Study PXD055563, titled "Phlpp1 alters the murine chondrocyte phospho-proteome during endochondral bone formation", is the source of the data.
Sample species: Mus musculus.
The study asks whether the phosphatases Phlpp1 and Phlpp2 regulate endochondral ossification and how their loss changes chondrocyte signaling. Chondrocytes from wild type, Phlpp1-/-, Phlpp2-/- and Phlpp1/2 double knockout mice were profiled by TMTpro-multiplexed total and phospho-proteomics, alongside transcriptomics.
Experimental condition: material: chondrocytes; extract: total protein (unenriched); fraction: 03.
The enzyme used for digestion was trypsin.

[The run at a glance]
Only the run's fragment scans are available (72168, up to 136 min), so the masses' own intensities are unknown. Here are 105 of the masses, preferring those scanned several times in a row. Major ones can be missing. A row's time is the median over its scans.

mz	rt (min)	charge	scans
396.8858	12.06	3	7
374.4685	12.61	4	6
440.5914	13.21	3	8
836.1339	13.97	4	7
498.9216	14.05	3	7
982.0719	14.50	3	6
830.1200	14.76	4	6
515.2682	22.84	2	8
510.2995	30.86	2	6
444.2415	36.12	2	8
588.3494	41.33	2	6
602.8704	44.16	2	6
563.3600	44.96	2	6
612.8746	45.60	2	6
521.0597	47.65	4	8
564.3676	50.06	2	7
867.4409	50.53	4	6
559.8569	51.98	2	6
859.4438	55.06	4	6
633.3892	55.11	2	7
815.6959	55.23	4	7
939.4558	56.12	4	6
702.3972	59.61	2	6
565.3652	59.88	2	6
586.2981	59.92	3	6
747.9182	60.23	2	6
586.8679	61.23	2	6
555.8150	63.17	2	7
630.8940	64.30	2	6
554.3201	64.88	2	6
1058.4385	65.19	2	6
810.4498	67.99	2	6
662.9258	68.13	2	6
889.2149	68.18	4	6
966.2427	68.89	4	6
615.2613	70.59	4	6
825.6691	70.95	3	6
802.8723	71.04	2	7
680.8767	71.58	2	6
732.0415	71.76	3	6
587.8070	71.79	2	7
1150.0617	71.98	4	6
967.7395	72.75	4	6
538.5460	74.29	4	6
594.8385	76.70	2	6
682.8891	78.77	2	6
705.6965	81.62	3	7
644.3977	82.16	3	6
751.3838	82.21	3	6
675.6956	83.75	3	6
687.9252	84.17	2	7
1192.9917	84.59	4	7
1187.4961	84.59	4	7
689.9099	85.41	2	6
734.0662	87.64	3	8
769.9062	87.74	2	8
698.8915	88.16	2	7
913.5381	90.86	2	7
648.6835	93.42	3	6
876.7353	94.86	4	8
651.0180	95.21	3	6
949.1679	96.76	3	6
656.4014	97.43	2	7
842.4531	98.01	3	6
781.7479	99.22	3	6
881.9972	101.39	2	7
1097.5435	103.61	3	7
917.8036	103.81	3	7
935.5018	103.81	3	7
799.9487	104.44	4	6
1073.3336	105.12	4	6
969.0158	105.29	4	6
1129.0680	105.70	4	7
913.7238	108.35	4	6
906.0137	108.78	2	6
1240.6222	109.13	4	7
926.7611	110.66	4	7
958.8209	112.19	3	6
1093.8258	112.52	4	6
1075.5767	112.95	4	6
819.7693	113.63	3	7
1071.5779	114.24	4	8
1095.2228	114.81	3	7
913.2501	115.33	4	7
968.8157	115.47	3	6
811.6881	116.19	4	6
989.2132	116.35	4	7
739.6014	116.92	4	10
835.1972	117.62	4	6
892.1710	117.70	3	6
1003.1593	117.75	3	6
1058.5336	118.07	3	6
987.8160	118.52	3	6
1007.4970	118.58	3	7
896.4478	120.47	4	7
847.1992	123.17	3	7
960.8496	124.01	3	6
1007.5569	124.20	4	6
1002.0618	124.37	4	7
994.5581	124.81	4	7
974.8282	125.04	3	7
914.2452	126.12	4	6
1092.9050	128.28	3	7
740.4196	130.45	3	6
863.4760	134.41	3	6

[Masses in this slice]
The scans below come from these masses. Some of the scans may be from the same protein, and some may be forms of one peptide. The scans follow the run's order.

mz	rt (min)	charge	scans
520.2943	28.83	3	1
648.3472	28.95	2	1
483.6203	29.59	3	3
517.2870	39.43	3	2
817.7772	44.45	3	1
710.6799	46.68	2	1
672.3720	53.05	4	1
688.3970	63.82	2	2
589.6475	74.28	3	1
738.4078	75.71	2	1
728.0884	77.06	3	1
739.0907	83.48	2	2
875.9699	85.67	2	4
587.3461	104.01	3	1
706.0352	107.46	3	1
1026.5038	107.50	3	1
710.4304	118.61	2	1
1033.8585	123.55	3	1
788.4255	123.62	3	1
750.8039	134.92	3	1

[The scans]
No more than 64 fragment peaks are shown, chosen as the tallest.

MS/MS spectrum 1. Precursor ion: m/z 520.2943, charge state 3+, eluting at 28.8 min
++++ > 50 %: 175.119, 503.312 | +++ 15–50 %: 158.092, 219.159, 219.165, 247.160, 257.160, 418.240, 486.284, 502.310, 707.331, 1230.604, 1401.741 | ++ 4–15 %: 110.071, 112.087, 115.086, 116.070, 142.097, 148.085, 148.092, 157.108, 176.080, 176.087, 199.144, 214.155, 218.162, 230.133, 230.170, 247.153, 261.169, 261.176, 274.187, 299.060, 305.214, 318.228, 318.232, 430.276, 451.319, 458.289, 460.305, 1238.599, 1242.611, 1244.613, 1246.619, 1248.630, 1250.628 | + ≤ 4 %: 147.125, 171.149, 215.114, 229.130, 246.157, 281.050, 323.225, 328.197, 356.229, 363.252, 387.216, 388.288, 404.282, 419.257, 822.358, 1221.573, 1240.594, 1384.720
Hits: {"[+304.2071]-K[+304.2071]DSSDSGVR": 0.99}
Source protein: Kinase D-interacting substrate of 220 kDa (Kidins220, E9Q9B7)
Annotation: 112.087: imm R-17; 157.108: y1-18; 158.092: y1-17; 175.119: y1; 257.160: y2-17; 274.187: y2; 305.214: cleaved tag; 418.240: y4; 707.331: y7; 822.358: y8

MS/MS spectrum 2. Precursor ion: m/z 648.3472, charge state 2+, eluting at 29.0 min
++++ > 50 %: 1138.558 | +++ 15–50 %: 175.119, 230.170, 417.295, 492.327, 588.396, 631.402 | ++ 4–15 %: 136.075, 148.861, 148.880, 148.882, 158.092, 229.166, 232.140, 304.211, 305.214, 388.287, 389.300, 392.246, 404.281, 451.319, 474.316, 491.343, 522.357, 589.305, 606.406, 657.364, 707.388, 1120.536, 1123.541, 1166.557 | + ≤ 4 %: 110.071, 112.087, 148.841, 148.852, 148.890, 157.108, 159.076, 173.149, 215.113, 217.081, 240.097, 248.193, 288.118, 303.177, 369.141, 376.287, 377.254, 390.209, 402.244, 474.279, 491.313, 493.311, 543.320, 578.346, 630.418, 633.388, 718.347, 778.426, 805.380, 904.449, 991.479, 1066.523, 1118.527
Hits: {"[+304.2071]-SVSEAQSAGR": 0.99}
Source protein: Armadillo repeat containing, X-linked 4 (Armcx4, E9PWM3)
Annotation: 112.087: imm R-17; 157.108: y1-18; 158.092: y1-17; 175.119: y1; 215.113: y2-17; 232.140: y2; 303.177: y3; 305.214: cleaved tag; 390.209: y4; 392.246: b1; 491.313: b2; 578.346: b3; 589.305: y6; 707.388: b4; 718.347: y7; 778.426: b5; 805.380: y8; 904.449: y9

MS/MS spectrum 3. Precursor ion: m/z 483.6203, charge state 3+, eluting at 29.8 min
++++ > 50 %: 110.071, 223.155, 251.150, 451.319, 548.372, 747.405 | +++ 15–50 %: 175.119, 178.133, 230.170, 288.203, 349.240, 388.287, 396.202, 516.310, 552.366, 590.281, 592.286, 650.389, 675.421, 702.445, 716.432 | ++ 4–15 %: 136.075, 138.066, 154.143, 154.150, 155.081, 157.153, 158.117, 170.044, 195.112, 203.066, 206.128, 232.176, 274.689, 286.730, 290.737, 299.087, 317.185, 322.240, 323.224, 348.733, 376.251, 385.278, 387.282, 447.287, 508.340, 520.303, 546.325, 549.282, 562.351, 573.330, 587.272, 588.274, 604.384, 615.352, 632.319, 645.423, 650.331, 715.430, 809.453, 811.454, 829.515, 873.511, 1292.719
Hits: {"[+304.2071]-RGNN[+0.9840]GPPK[+304.2071]": 0.90, "[+304.2071]-RGN[+0.9840]NGPPK[+304.2071]": 0.05}
Source protein: Protein PRRC2C (Prrc2c, Q3TLH4)
Annotation (top candidate): 274.689: y2(2+); 451.319: y1; 548.372: y2; 604.384: a3; 615.352: b3-17; 645.423: y3; 702.445: y4; 747.405: b4

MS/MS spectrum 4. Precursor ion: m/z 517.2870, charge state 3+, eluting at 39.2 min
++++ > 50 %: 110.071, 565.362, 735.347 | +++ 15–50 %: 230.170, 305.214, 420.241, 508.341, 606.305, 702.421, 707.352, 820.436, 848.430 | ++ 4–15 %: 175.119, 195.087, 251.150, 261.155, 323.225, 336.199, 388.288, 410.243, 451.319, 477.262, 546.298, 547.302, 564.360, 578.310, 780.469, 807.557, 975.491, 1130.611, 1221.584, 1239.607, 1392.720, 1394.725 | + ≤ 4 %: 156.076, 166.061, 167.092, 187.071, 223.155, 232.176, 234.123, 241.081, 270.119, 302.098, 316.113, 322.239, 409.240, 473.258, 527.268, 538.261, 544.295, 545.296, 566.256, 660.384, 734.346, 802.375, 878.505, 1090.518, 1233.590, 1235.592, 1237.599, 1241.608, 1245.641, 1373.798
Hits: {"[+304.2071]-N[+0.9840]GEELHGGK[+304.2071]": 0.99}
Source protein: Vacuolar protein sorting-associated protein 35 (Vps35, Q9EQH3)
Annotation: 110.071: imm H; 167.092: internal HG-28; 187.071: internal GE; 195.087: internal HG; 223.155: internal LH-28; 251.150: internal LH; 305.214: cleaved tag; 316.113: internal GEE; 420.241: b1; 451.319: y1; 477.262: b2; 508.341: y2; 565.362: y3; 578.310: a3; 606.305: b3; 702.421: y4; 707.352: a4; 735.347: b4; 820.436: a5; 848.430: b5; 1130.611: y8

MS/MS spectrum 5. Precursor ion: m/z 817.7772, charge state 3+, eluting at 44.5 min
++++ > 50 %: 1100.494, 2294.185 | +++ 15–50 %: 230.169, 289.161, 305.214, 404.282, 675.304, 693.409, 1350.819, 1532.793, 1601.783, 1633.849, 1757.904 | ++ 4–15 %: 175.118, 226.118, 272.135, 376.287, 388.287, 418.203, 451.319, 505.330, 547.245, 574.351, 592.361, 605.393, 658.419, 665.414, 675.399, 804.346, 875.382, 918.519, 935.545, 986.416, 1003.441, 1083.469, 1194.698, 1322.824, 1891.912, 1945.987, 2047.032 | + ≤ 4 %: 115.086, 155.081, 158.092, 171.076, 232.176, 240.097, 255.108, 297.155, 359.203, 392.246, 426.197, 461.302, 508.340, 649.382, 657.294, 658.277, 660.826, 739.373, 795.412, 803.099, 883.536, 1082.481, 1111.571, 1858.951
Hits: {"[+304.2071]-VTSTPQK[+304.2071]PQAEQEENR as its M+1 isotope": 0.99}
Source protein: Anaphase-promoting complex subunit 1 (Anapc1, P53995)
Annotation: 158.092: y1-17; 175.118: y1; 226.118: internal PQ; 272.135: y2-17; 289.161: y2; 297.155: internal PQA; 305.214: cleaved tag; 376.287: a1; 404.282: b1; 418.203: y3; 426.197: internal PQAE; 505.330: b2; 547.245: y4; 574.351: b3-18; 592.361: b3; 657.294: y5-18; 658.277: y5-17; 658.419: internal PQK[+304.2071]; 665.414: a4; 675.304: y5; 675.399: b4-18; 693.409: b4; 804.346: y6; 875.382: y7; 918.519: b6; 986.416: y8-17; 1003.441: y8; 1082.481: y9-18; 1083.469: y9-17; 1100.494: y9; 1322.824: a7; 1350.819: b7; 1532.793: y10; 1757.904: y12; 1858.951: y13; 1945.987: y14; 2047.032: y15

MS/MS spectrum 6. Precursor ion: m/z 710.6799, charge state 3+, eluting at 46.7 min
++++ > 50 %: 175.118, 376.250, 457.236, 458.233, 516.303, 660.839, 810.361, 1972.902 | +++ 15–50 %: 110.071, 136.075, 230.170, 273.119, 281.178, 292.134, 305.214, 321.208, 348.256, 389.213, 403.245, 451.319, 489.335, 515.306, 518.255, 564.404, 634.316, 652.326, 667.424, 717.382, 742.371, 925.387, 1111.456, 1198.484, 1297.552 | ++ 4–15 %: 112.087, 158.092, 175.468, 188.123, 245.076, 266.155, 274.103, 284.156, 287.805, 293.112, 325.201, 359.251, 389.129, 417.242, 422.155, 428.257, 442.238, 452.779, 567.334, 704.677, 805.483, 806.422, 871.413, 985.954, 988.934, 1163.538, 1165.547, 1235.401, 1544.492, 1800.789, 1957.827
Hits: {"[+304.2071]-RSEGVVSGEDYEEVDR": 0.99}
Source protein: E3 ubiquitin-protein ligase ZNF598 (Znf598, Q80YR4)
Annotation: 112.087: imm R-17; 136.075: imm Y; 158.092: y1-17; 175.118: y1; 273.119: y2-17; 274.103: internal SEG; 305.214: cleaved tag; 389.129: internal SGED; 389.213: y3; 417.242: b5(2+); 422.155: internal YEE; 518.255: y4; 652.326: b10-17(2+); 660.839: b10(2+); 704.677: prec-18(3+); 717.382: b4-17; 742.371: b11(2+); 810.361: y6; 871.413: b13(2+); 925.387: y7; 1111.456: y9; 1198.484: y10; 1297.552: y11

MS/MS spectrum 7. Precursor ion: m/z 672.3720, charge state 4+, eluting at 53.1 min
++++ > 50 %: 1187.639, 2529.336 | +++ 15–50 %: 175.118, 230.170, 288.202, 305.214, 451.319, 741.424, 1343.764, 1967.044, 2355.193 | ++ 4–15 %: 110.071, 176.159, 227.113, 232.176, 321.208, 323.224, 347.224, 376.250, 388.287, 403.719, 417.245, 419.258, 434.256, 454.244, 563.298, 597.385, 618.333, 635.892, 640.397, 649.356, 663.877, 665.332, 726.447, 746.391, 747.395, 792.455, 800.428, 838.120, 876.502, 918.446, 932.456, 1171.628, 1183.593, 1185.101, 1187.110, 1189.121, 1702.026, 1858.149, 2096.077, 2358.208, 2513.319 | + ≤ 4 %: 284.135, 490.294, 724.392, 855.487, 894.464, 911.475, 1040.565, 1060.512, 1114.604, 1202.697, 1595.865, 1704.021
Hits: {"[+304.2071]-EESREPAPESPK[+304.2071]PAGVEIR": 0.99}
Source protein: Dihydropyrimidinase-like 3 (Dpysl3, E9PWE8)
Annotation: 175.118: y1; 288.202: y2; 305.214: cleaved tag; 403.719: b4(2+); 417.245: y3; 434.256: b1; 563.298: b2; 635.892: y9(2+); 649.356: b12(3+); 665.332: b9(2+); 724.392: b15(3+); 741.424: y7; 792.455: y12(2+); 800.428: b17(3+); 838.120: b18(3+); 876.502: y14(2+); 918.446: b5-17; 1183.593: b8-17

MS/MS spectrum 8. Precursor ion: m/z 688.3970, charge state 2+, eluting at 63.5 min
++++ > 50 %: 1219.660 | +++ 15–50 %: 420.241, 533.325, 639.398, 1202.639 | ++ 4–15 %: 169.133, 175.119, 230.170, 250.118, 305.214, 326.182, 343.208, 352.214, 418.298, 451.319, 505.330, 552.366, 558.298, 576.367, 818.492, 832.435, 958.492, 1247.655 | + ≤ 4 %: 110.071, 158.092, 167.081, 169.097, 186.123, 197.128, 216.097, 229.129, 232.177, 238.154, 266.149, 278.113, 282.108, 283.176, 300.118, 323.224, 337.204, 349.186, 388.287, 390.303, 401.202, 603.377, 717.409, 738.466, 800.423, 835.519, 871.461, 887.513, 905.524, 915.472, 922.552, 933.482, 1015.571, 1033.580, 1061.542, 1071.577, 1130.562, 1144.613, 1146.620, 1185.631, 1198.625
Hits: {"[+304.2071]-ISALESQPAR": 0.99}
Source protein: Protein PRRC2C (Prrc2c, Q3TLH4)
Annotation: 158.092: y1-17; 175.119: y1; 229.129: y2-17; 305.214: cleaved tag; 326.182: y3-17; 343.208: y3; 390.303: a1; 401.202: internal SALE; 418.298: b1; 505.330: b2; 558.298: y5; 576.367: b3; 800.423: y7; 818.492: b5; 871.461: y8; 887.513: b6-18; 905.524: b6; 958.492: y9; 1015.571: b7-18; 1033.580: b7

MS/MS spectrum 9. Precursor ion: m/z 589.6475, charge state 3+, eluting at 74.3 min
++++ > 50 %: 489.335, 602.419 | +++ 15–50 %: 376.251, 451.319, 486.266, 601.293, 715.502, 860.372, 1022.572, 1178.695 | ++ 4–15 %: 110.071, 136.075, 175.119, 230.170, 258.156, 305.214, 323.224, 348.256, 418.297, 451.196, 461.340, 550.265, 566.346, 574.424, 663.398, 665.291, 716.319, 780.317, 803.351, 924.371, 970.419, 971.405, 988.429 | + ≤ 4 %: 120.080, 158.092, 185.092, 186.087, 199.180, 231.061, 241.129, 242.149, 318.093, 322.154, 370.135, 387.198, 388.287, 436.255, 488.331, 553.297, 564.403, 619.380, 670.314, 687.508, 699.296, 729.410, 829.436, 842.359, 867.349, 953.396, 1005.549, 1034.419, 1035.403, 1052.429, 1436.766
Hits: {"[+304.2071]-ALLIQGSN[+0.9840]DVEM[+15.9949]R": 0.99}
Source protein: Collagen alpha-1(II) chain (Col2a1, P28481)
Annotation: 158.092: y1-17; 175.119: y1; 186.087: internal QG; 231.061: internal N[+0.9840]D; 242.149: internal IQ; 258.156: y2-64; 305.214: cleaved tag; 318.093: internal SN[+0.9840]D; 322.154: y2; 348.256: a1; 376.251: b1; 387.198: y3-64; 451.196: y3; 461.340: a2; 486.266: y4-64; 489.335: b2; 550.265: y4; 574.424: a3; 601.293: y5-64; 602.419: b3; 665.291: y5; 687.508: a4; 715.502: b4; 716.319: y6-64; 780.317: y6; 803.351: y7-64; 860.372: y8-64; 867.349: y7; 924.371: y8; 988.429: y9-64; 1034.419: y9-18; 1035.403: y9-17; 1052.429: y9

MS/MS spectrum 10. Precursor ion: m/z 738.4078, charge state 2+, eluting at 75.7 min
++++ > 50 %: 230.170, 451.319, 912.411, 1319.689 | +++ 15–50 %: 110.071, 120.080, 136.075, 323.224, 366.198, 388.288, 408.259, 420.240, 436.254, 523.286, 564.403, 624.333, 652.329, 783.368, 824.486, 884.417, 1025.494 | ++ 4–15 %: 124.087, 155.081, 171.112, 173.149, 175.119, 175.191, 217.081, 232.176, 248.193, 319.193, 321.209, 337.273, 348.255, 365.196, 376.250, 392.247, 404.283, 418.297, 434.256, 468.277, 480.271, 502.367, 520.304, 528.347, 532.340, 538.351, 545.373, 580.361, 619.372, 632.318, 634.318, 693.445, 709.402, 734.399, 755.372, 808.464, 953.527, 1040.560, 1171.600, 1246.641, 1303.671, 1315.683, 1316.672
Hits: {"[+304.2071]-MSEMELK[+304.2071]": 0.99}
Source protein: Protein PRRC2C (Prrc2c, Q3TLH4)
Annotation: 217.081: internal SE; 408.259: a1; 436.254: b1; 451.319: y1; 523.286: b2; 564.403: y2; 624.333: a3; 634.318: b3-18; 652.329: b3; 693.445: y3; 755.372: a4; 783.368: b4; 824.486: y4; 884.417: a5; 912.411: b5; 953.527: y5; 1025.494: b6; 1040.560: y6

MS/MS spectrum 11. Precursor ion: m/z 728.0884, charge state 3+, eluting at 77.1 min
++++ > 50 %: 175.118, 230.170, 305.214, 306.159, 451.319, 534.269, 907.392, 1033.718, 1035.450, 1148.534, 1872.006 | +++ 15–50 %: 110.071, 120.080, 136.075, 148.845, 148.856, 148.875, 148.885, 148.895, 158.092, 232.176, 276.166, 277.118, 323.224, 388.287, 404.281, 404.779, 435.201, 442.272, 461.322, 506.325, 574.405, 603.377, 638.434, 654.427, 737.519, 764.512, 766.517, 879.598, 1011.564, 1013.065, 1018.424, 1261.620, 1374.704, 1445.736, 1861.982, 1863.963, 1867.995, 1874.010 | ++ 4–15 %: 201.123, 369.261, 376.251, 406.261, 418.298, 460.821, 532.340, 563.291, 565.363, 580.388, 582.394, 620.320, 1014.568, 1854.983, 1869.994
Hits: {"[+304.2071]-K[+304.2071]ALLIQGSNDVEMR": 0.99}
Source protein: Collagen alpha-1(II) chain (Col2a1, P28481)
Annotation: 158.092: y1-17; 175.118: y1; 305.214: cleaved tag; 306.159: y2; 369.261: b1(2+); 404.779: b2(2+); 435.201: y3; 461.322: b3(2+); 534.269: y4; 574.405: b5(2+); 638.434: b6(2+); 737.519: b1; 907.392: y8; 1018.424: y9-17; 1035.450: y9; 1148.534: y10; 1261.620: y11; 1374.704: y12; 1445.736: y13

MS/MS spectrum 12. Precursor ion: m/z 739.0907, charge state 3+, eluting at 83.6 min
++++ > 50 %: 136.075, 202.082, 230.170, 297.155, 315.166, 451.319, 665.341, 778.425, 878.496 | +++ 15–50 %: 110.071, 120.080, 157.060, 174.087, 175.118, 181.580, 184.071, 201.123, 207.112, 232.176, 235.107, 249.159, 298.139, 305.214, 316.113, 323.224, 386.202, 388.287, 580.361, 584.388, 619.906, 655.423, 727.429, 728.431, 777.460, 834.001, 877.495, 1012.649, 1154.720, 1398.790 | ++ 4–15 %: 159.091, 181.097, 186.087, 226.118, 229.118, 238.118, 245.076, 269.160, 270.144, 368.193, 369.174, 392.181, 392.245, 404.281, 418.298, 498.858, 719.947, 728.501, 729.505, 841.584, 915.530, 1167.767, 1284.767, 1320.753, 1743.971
Hits: {"NSIAYLDEAAGNLK[+304.2071]K[+304.2071]": 0.99}
Source protein: Collagen alpha-1(II) chain (Col2a1, P28481)
Annotation: 136.075: imm Y; 174.087: a2; 184.071: b2-18; 201.123: internal SI; 202.082: b2; 207.112: internal AY-28; 229.118: internal LD; 235.107: internal AY; 245.076: internal DE; 297.155: b3-18; 298.139: b3-17; 305.214: cleaved tag; 315.166: b3; 316.113: internal DEA; 368.193: b4-18; 369.174: b4-17; 386.202: b4; 392.181: internal YLD; 451.319: y1; 498.858: y3(2+); 584.388: y5(2+); 619.906: y6(2+); 655.423: y7(2+); 719.947: y8(2+); 777.460: y9(2+); 834.001: y10(2+); 915.530: y11(2+); 1167.767: y5

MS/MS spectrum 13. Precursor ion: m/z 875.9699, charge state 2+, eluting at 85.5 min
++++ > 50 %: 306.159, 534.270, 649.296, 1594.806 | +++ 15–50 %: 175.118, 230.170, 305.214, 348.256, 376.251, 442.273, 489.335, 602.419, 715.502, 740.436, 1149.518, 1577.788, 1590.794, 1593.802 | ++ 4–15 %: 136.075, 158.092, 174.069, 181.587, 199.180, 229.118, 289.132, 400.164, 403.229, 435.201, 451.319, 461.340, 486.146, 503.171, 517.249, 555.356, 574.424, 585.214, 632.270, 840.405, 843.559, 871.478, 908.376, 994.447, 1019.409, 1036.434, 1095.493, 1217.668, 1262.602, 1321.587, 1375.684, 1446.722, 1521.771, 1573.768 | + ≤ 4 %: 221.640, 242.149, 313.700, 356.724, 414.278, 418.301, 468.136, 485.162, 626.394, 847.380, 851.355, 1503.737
Relative to scan 9, this peptide measures about 16.00 Da lighter. Shared peaks include scan 9's b1, b2, b3, b4 and y1. Shifted by that mass: that scan's y2 to 306.159, y3 to 435.201, y4 to 534.270, y5 to 649.296, y7 to 851.355.
Hits: {"[+304.2071]-ALLIQGSN[+0.9840]DVEMR": 0.99}
Source protein: Collagen alpha-1(II) chain (Col2a1, P28481)
Annotation: 158.092: y1-17; 175.118: y1; 229.118: internal VE; 242.149: internal IQ; 289.132: y2-17; 305.214: cleaved tag; 306.159: y2; 348.256: a1; 376.251: b1; 435.201: y3; 461.340: a2; 489.335: b2; 534.270: y4; 574.424: a3; 602.419: b3; 632.270: y5-17; 649.296: y5; 715.502: b4; 843.559: b5; 851.355: y7; 908.376: y8; 1019.409: y9-17; 1036.434: y9; 1149.518: y10; 1217.668: b9; 1262.602: y11; 1375.684: y12

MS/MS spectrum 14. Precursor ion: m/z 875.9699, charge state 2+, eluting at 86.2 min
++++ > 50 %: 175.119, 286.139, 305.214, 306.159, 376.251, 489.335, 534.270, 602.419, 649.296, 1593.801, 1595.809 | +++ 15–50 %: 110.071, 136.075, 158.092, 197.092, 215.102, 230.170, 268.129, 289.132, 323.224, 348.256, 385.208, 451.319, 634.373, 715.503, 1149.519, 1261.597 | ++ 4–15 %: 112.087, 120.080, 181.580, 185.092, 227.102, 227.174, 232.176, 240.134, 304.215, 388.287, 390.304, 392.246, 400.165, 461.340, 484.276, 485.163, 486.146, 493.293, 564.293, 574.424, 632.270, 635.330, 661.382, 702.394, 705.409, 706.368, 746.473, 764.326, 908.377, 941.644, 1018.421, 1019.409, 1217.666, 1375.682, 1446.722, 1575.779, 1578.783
Same precursor as scan 13. Recurring here: that scan's b9, y1, y2, y4, y5, y8, y10 and y12.
Hits: {"[+304.2071]-ALLIQGSN[+0.9840]DVEMR": 0.99}
Source protein: Collagen alpha-1(II) chain (Col2a1, P28481)
Annotation: 112.087: imm R-17; 158.092: y1-17; 175.119: y1; 215.102: internal DV; 227.174: internal LL; 289.132: y2-17; 305.214: cleaved tag; 306.159: y2; 348.256: a1; 376.251: b1; 461.340: a2; 489.335: b2; 534.270: y4; 574.424: a3; 602.419: b3; 632.270: y5-17; 649.296: y5; 715.503: b4; 764.326: y6; 908.377: y8; 1018.421: y9-18; 1019.409: y9-17; 1149.519: y10; 1217.666: b9; 1375.682: y12

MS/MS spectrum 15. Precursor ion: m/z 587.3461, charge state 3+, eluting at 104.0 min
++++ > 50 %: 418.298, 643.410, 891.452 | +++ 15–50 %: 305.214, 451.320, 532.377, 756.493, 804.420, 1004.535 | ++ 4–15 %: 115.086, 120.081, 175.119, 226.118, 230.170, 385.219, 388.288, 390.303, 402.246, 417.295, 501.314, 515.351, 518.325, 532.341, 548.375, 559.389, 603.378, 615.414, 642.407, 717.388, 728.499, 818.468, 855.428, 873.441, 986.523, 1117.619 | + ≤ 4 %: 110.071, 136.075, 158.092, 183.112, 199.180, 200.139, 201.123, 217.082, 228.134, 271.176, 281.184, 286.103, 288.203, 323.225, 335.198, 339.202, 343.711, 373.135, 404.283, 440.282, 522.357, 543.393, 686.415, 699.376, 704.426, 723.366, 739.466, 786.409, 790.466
Hits: {"[+304.2071]-LPQLLSSESVNLR": 0.99}
Source protein: Interferon-related developmental regulator 2 (Ifrd2, Q9D8U0)
Annotation: 158.092: y1-17; 175.119: y1; 183.112: internal LS-18; 200.139: internal NL-28; 201.123: internal LS; 217.082: internal SE; 226.118: internal PQ; 228.134: internal NL; 271.176: y2-17; 288.203: y2; 305.214: cleaved tag; 339.202: internal PQL; 385.219: y3-17; 390.303: a1; 402.246: y3; 418.298: b1; 501.314: y4; 515.351: b2; 615.414: a3; 643.410: b3; 699.376: y6-18; 717.388: y6; 728.499: a4; 739.466: b4-17; 756.493: b4; 786.409: y7-18; 804.420: y7; 873.441: y8-18; 891.452: y8; 986.523: y9-18; 1004.535: y9; 1117.619: y10

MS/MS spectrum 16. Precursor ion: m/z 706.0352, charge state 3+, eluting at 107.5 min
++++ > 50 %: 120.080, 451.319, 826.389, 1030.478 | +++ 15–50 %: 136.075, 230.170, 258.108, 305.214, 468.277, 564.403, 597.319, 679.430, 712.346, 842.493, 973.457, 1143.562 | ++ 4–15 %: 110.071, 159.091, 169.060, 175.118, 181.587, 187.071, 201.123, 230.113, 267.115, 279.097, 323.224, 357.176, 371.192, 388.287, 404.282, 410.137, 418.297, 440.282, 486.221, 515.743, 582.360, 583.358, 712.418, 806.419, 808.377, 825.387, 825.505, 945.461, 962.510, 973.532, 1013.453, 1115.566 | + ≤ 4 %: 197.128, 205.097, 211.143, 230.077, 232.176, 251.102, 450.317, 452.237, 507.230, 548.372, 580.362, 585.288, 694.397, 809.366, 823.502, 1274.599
Hits: {"[+304.2071]-YEDNFGLMYDLK[+304.2071]": 0.99}
Source protein: Histidine--tRNA ligase, mitochondrial (Hars2, Q99KK9)
Annotation: 120.080: imm F; 136.075: imm Y; 205.097: internal FG; 230.077: internal DN; 251.102: internal YD-28; 279.097: internal YD; 305.214: cleaved tag; 410.137: internal MYD; 440.282: a1; 451.319: y1; 468.277: b1; 564.403: y2; 597.319: b2; 679.430: y3; 712.346: b3; 808.377: b4-18; 809.366: b4-17; 826.389: b4; 842.493: y4; 945.461: a5; 973.457: b5; 973.532: y5; 1013.453: b6-17; 1030.478: b6; 1115.566: a7; 1143.562: b7; 1274.599: b8

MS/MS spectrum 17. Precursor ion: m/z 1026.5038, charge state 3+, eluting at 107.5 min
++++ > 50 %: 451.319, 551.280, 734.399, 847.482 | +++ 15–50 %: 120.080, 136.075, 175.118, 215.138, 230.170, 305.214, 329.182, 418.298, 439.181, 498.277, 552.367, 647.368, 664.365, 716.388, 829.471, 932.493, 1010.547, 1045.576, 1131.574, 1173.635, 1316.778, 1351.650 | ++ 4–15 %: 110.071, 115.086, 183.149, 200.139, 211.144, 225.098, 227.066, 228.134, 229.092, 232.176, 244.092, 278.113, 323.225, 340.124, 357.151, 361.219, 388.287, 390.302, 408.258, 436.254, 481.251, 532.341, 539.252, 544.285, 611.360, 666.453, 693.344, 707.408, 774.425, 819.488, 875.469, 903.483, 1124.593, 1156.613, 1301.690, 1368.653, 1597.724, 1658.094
Hits: {"[+304.2071]-LNDSLYNEDC[+57.0215]TFQQLGTYIHSVR": 0.99}
Source protein: Anaphase-promoting complex subunit 1 (Anapc1, P53995)
Annotation: 110.071: imm H; 120.080: imm F; 136.075: imm Y; 175.118: y1; 225.098: internal HS; 244.092: internal NE; 278.113: internal YN; 305.214: cleaved tag; 361.219: y3; 390.302: a1; 418.298: b1; 481.251: y4-17; 498.277: y4; 532.341: b2; 611.360: y5; 647.368: b3; 716.388: b4-18; 734.399: b4; 774.425: y6; 819.488: a5; 829.471: b5-18; 847.482: b5; 875.469: y7; 932.493: y8; 1010.547: b6; 1045.576: y9; 1124.593: b7; 1156.613: y10-17; 1173.635: y10; 1301.690: y11; 1368.653: b9

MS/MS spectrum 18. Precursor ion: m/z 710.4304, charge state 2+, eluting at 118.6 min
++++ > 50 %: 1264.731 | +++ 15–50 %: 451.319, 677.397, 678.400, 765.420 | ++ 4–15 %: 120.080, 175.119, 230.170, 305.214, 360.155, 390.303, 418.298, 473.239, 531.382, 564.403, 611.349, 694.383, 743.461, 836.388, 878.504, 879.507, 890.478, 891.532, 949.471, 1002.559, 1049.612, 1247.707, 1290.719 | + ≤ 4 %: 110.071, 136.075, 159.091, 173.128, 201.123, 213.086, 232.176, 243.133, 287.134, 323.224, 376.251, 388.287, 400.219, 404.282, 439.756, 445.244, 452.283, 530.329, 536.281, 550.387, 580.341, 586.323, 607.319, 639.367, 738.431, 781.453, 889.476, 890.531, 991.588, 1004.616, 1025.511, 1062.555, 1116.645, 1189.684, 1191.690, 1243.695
Hits: {"[+304.2071]-LLPDFLLER": 0.99}
Source protein: Interferon-related developmental regulator 2 (Ifrd2, Q9D8U0)
Annotation: 120.080: imm F; 175.119: y1; 287.134: y2-17; 305.214: cleaved tag; 360.155: internal PDF; 390.303: a1; 400.219: y3-17; 418.298: b1; 445.244: y7(2+); 473.239: internal LPDF; 530.329: y4; 531.382: b2; 586.323: internal PDFLL; 677.397: y5; 743.461: b4; 889.476: y7; 890.531: b5; 1002.559: y8
Probable co-eluting peptide: [+304.2071]-FGANAILGVSLAVC[+57.0215]K[+304.2071] (3+, m/z 710.09): 451.319: y1; 580.341: b3; 611.349: y2; 694.383: b4; 765.420: b5; 781.453: y4; 878.504: b6; 991.588: b7

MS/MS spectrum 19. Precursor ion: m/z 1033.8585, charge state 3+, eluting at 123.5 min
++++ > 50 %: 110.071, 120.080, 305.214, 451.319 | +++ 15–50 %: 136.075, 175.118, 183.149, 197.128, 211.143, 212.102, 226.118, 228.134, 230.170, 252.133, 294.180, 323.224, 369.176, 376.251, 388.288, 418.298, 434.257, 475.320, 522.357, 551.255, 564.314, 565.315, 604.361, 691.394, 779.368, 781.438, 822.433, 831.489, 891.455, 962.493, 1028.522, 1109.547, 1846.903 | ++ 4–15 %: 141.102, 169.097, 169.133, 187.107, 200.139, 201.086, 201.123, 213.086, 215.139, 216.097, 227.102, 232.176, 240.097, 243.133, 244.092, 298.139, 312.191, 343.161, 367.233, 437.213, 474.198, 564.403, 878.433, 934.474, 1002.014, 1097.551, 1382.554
Hits: {"[+304.2071]-AVSEMSAEIGAMISVSSAEYGSDAK[+304.2071] as its M+1 isotope": 0.90}
Source protein: Protein PRRC2C (Prrc2c, Q3TLH4)
Annotation: 136.075: imm Y; 305.214: cleaved tag; 376.251: b1; 451.319: y1; 475.320: b2; 522.357: y2; 691.394: b4; 781.438: y5; 822.433: b5; 891.455: b6-18; 962.493: b7-18; 1109.547: b8

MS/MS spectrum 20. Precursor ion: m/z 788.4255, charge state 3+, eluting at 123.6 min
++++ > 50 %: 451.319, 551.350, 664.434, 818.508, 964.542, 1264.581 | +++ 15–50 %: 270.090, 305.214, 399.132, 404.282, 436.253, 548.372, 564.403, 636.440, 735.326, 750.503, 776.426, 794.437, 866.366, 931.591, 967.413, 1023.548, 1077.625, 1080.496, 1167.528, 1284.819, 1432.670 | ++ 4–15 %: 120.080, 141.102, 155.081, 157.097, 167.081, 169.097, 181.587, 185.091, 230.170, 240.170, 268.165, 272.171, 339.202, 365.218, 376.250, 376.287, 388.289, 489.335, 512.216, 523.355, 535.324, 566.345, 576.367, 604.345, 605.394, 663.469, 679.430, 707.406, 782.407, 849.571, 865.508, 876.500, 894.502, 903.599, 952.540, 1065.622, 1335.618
Hits: {"[+304.2071]-VFIPGLPAPSLTMSNMMPR": 0.99}
Source protein: Anaphase-promoting complex subunit 1 (Anapc1, P53995)
Annotation: 120.080: imm F; 141.102: internal PA-28; 155.081: internal PG; 157.097: internal PS-28; 167.081: internal PS-18; 169.097: internal PA; 185.091: internal PS; 268.165: internal IPG; 272.171: y2; 305.214: cleaved tag; 339.202: internal GLPA; 365.218: internal PGLP; 376.287: a1; 404.282: b1; 436.253: internal PGLPA; 523.355: a2; 551.350: b2; 636.440: a3; 664.434: b3; 735.326: y6; 818.508: b5; 866.366: y7; 903.599: a6; 931.591: b6; 967.413: y8; 1080.496: y9; 1167.528: y10; 1264.581: y11; 1335.618: y12; 1432.670: y13

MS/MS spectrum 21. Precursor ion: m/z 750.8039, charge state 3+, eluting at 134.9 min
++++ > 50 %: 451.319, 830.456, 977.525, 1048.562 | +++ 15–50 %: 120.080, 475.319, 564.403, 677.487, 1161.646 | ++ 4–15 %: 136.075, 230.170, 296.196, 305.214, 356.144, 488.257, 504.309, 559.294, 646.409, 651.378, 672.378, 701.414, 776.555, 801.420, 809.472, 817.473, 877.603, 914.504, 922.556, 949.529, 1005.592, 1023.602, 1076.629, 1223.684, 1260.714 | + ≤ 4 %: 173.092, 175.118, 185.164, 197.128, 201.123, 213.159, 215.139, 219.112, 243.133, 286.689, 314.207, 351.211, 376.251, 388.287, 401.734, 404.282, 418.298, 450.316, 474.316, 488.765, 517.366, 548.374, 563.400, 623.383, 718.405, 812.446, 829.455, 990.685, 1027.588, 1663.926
Hits: {"[+304.2071]-GLPEEFALVLTVLLK[+304.2071]": 0.99}
Source protein: Collagen alpha-1(XVI) chain (Col16a1, Q8BLX7)
Annotation: 120.080: imm F; 185.164: internal LV-28; 197.128: internal LT-18; 201.123: internal TV; 213.159: internal LV; 215.139: internal LT; 219.112: internal FA; 296.196: internal VLT-18; 305.214: cleaved tag; 314.207: internal VLT; 356.144: internal PEE; 451.319: y1; 475.319: b2; 564.403: y2; 677.487: y3; 701.414: b4; 776.555: y4; 812.446: b5-18; 830.456: b5; 877.603: y5; 949.529: a6; 977.525: b6; 990.685: y6; 1048.562: b7; 1161.646: b8; 1260.714: b9

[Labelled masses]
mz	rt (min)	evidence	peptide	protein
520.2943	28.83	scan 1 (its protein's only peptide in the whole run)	[+304.2071]-K[+304.2071]DSSDSGVR	Kidins220 (rests on one peptide)
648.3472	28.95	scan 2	[+304.2071]-SVSEAQSAGR	Armcx4
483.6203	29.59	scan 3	[+304.2071]-RGNN[+0.9840]GPPK[+304.2071] (site uncertain)	Prrc2c
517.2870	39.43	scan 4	[+304.2071]-N[+0.9840]GEELHGGK[+304.2071]	Vps35
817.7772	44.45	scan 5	[+304.2071]-VTSTPQK[+304.2071]PQAEQEENR as its M+1 isotope	Anapc1
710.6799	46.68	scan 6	[+304.2071]-RSEGVVSGEDYEEVDR	Znf598
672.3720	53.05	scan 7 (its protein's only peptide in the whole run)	[+304.2071]-EESREPAPESPK[+304.2071]PAGVEIR	Dpysl3 (rests on one peptide)
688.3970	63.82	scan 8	[+304.2071]-ISALESQPAR	Prrc2c
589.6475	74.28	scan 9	[+304.2071]-ALLIQGSN[+0.9840]DVEM[+15.9949]R	Col2a1
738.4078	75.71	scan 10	[+304.2071]-MSEMELK[+304.2071]	Prrc2c
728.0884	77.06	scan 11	[+304.2071]-K[+304.2071]ALLIQGSNDVEMR	Col2a1
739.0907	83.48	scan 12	NSIAYLDEAAGNLK[+304.2071]K[+304.2071]	Col2a1
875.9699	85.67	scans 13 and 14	[+304.2071]-ALLIQGSN[+0.9840]DVEMR	Col2a1
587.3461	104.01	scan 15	[+304.2071]-LPQLLSSESVNLR	Ifrd2
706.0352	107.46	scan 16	[+304.2071]-YEDNFGLMYDLK[+304.2071]	Hars2
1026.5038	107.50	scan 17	[+304.2071]-LNDSLYNEDC[+57.0215]TFQQLGTYIHSVR	Anapc1
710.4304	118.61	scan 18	[+304.2071]-LLPDFLLER	Ifrd2
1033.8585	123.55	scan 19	[+304.2071]-AVSEMSAEIGAMISVSSAEYGSDAK[+304.2071] as its M+1 isotope	Prrc2c
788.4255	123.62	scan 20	[+304.2071]-VFIPGLPAPSLTMSNMMPR	Anapc1
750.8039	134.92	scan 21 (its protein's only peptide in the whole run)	[+304.2071]-GLPEEFALVLTVLLK[+304.2071]	Col16a1 (rests on one peptide)

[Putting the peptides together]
- Scans 3, 8, 10 and 19: 4 peptides of Protein PRRC2C (Prrc2c, Q3TLH4). These scans cover residues 887-896, 1528-1535, 2112-2136 and 2607-2613 of its 2846 residues.
- Scans 5, 17 and 20: 3 peptides of Anaphase-promoting complex subunit 1 (Anapc1, P53995). These scans cover residues 509-527, 566-588 and 899-914 of its 1944 residues.
- Scans 9, 11, 12, 13 and 14: 3 peptides of Collagen alpha-1(II) chain (Col2a1, P28481). These scans cover residues 1395-1422 of its 1487 residues.
- Scans 15 and 18: 2 peptides of Interferon-related developmental regulator 2 (Ifrd2, Q9D8U0). These scans cover residues 107-115 and 264-276 of its 441 residues.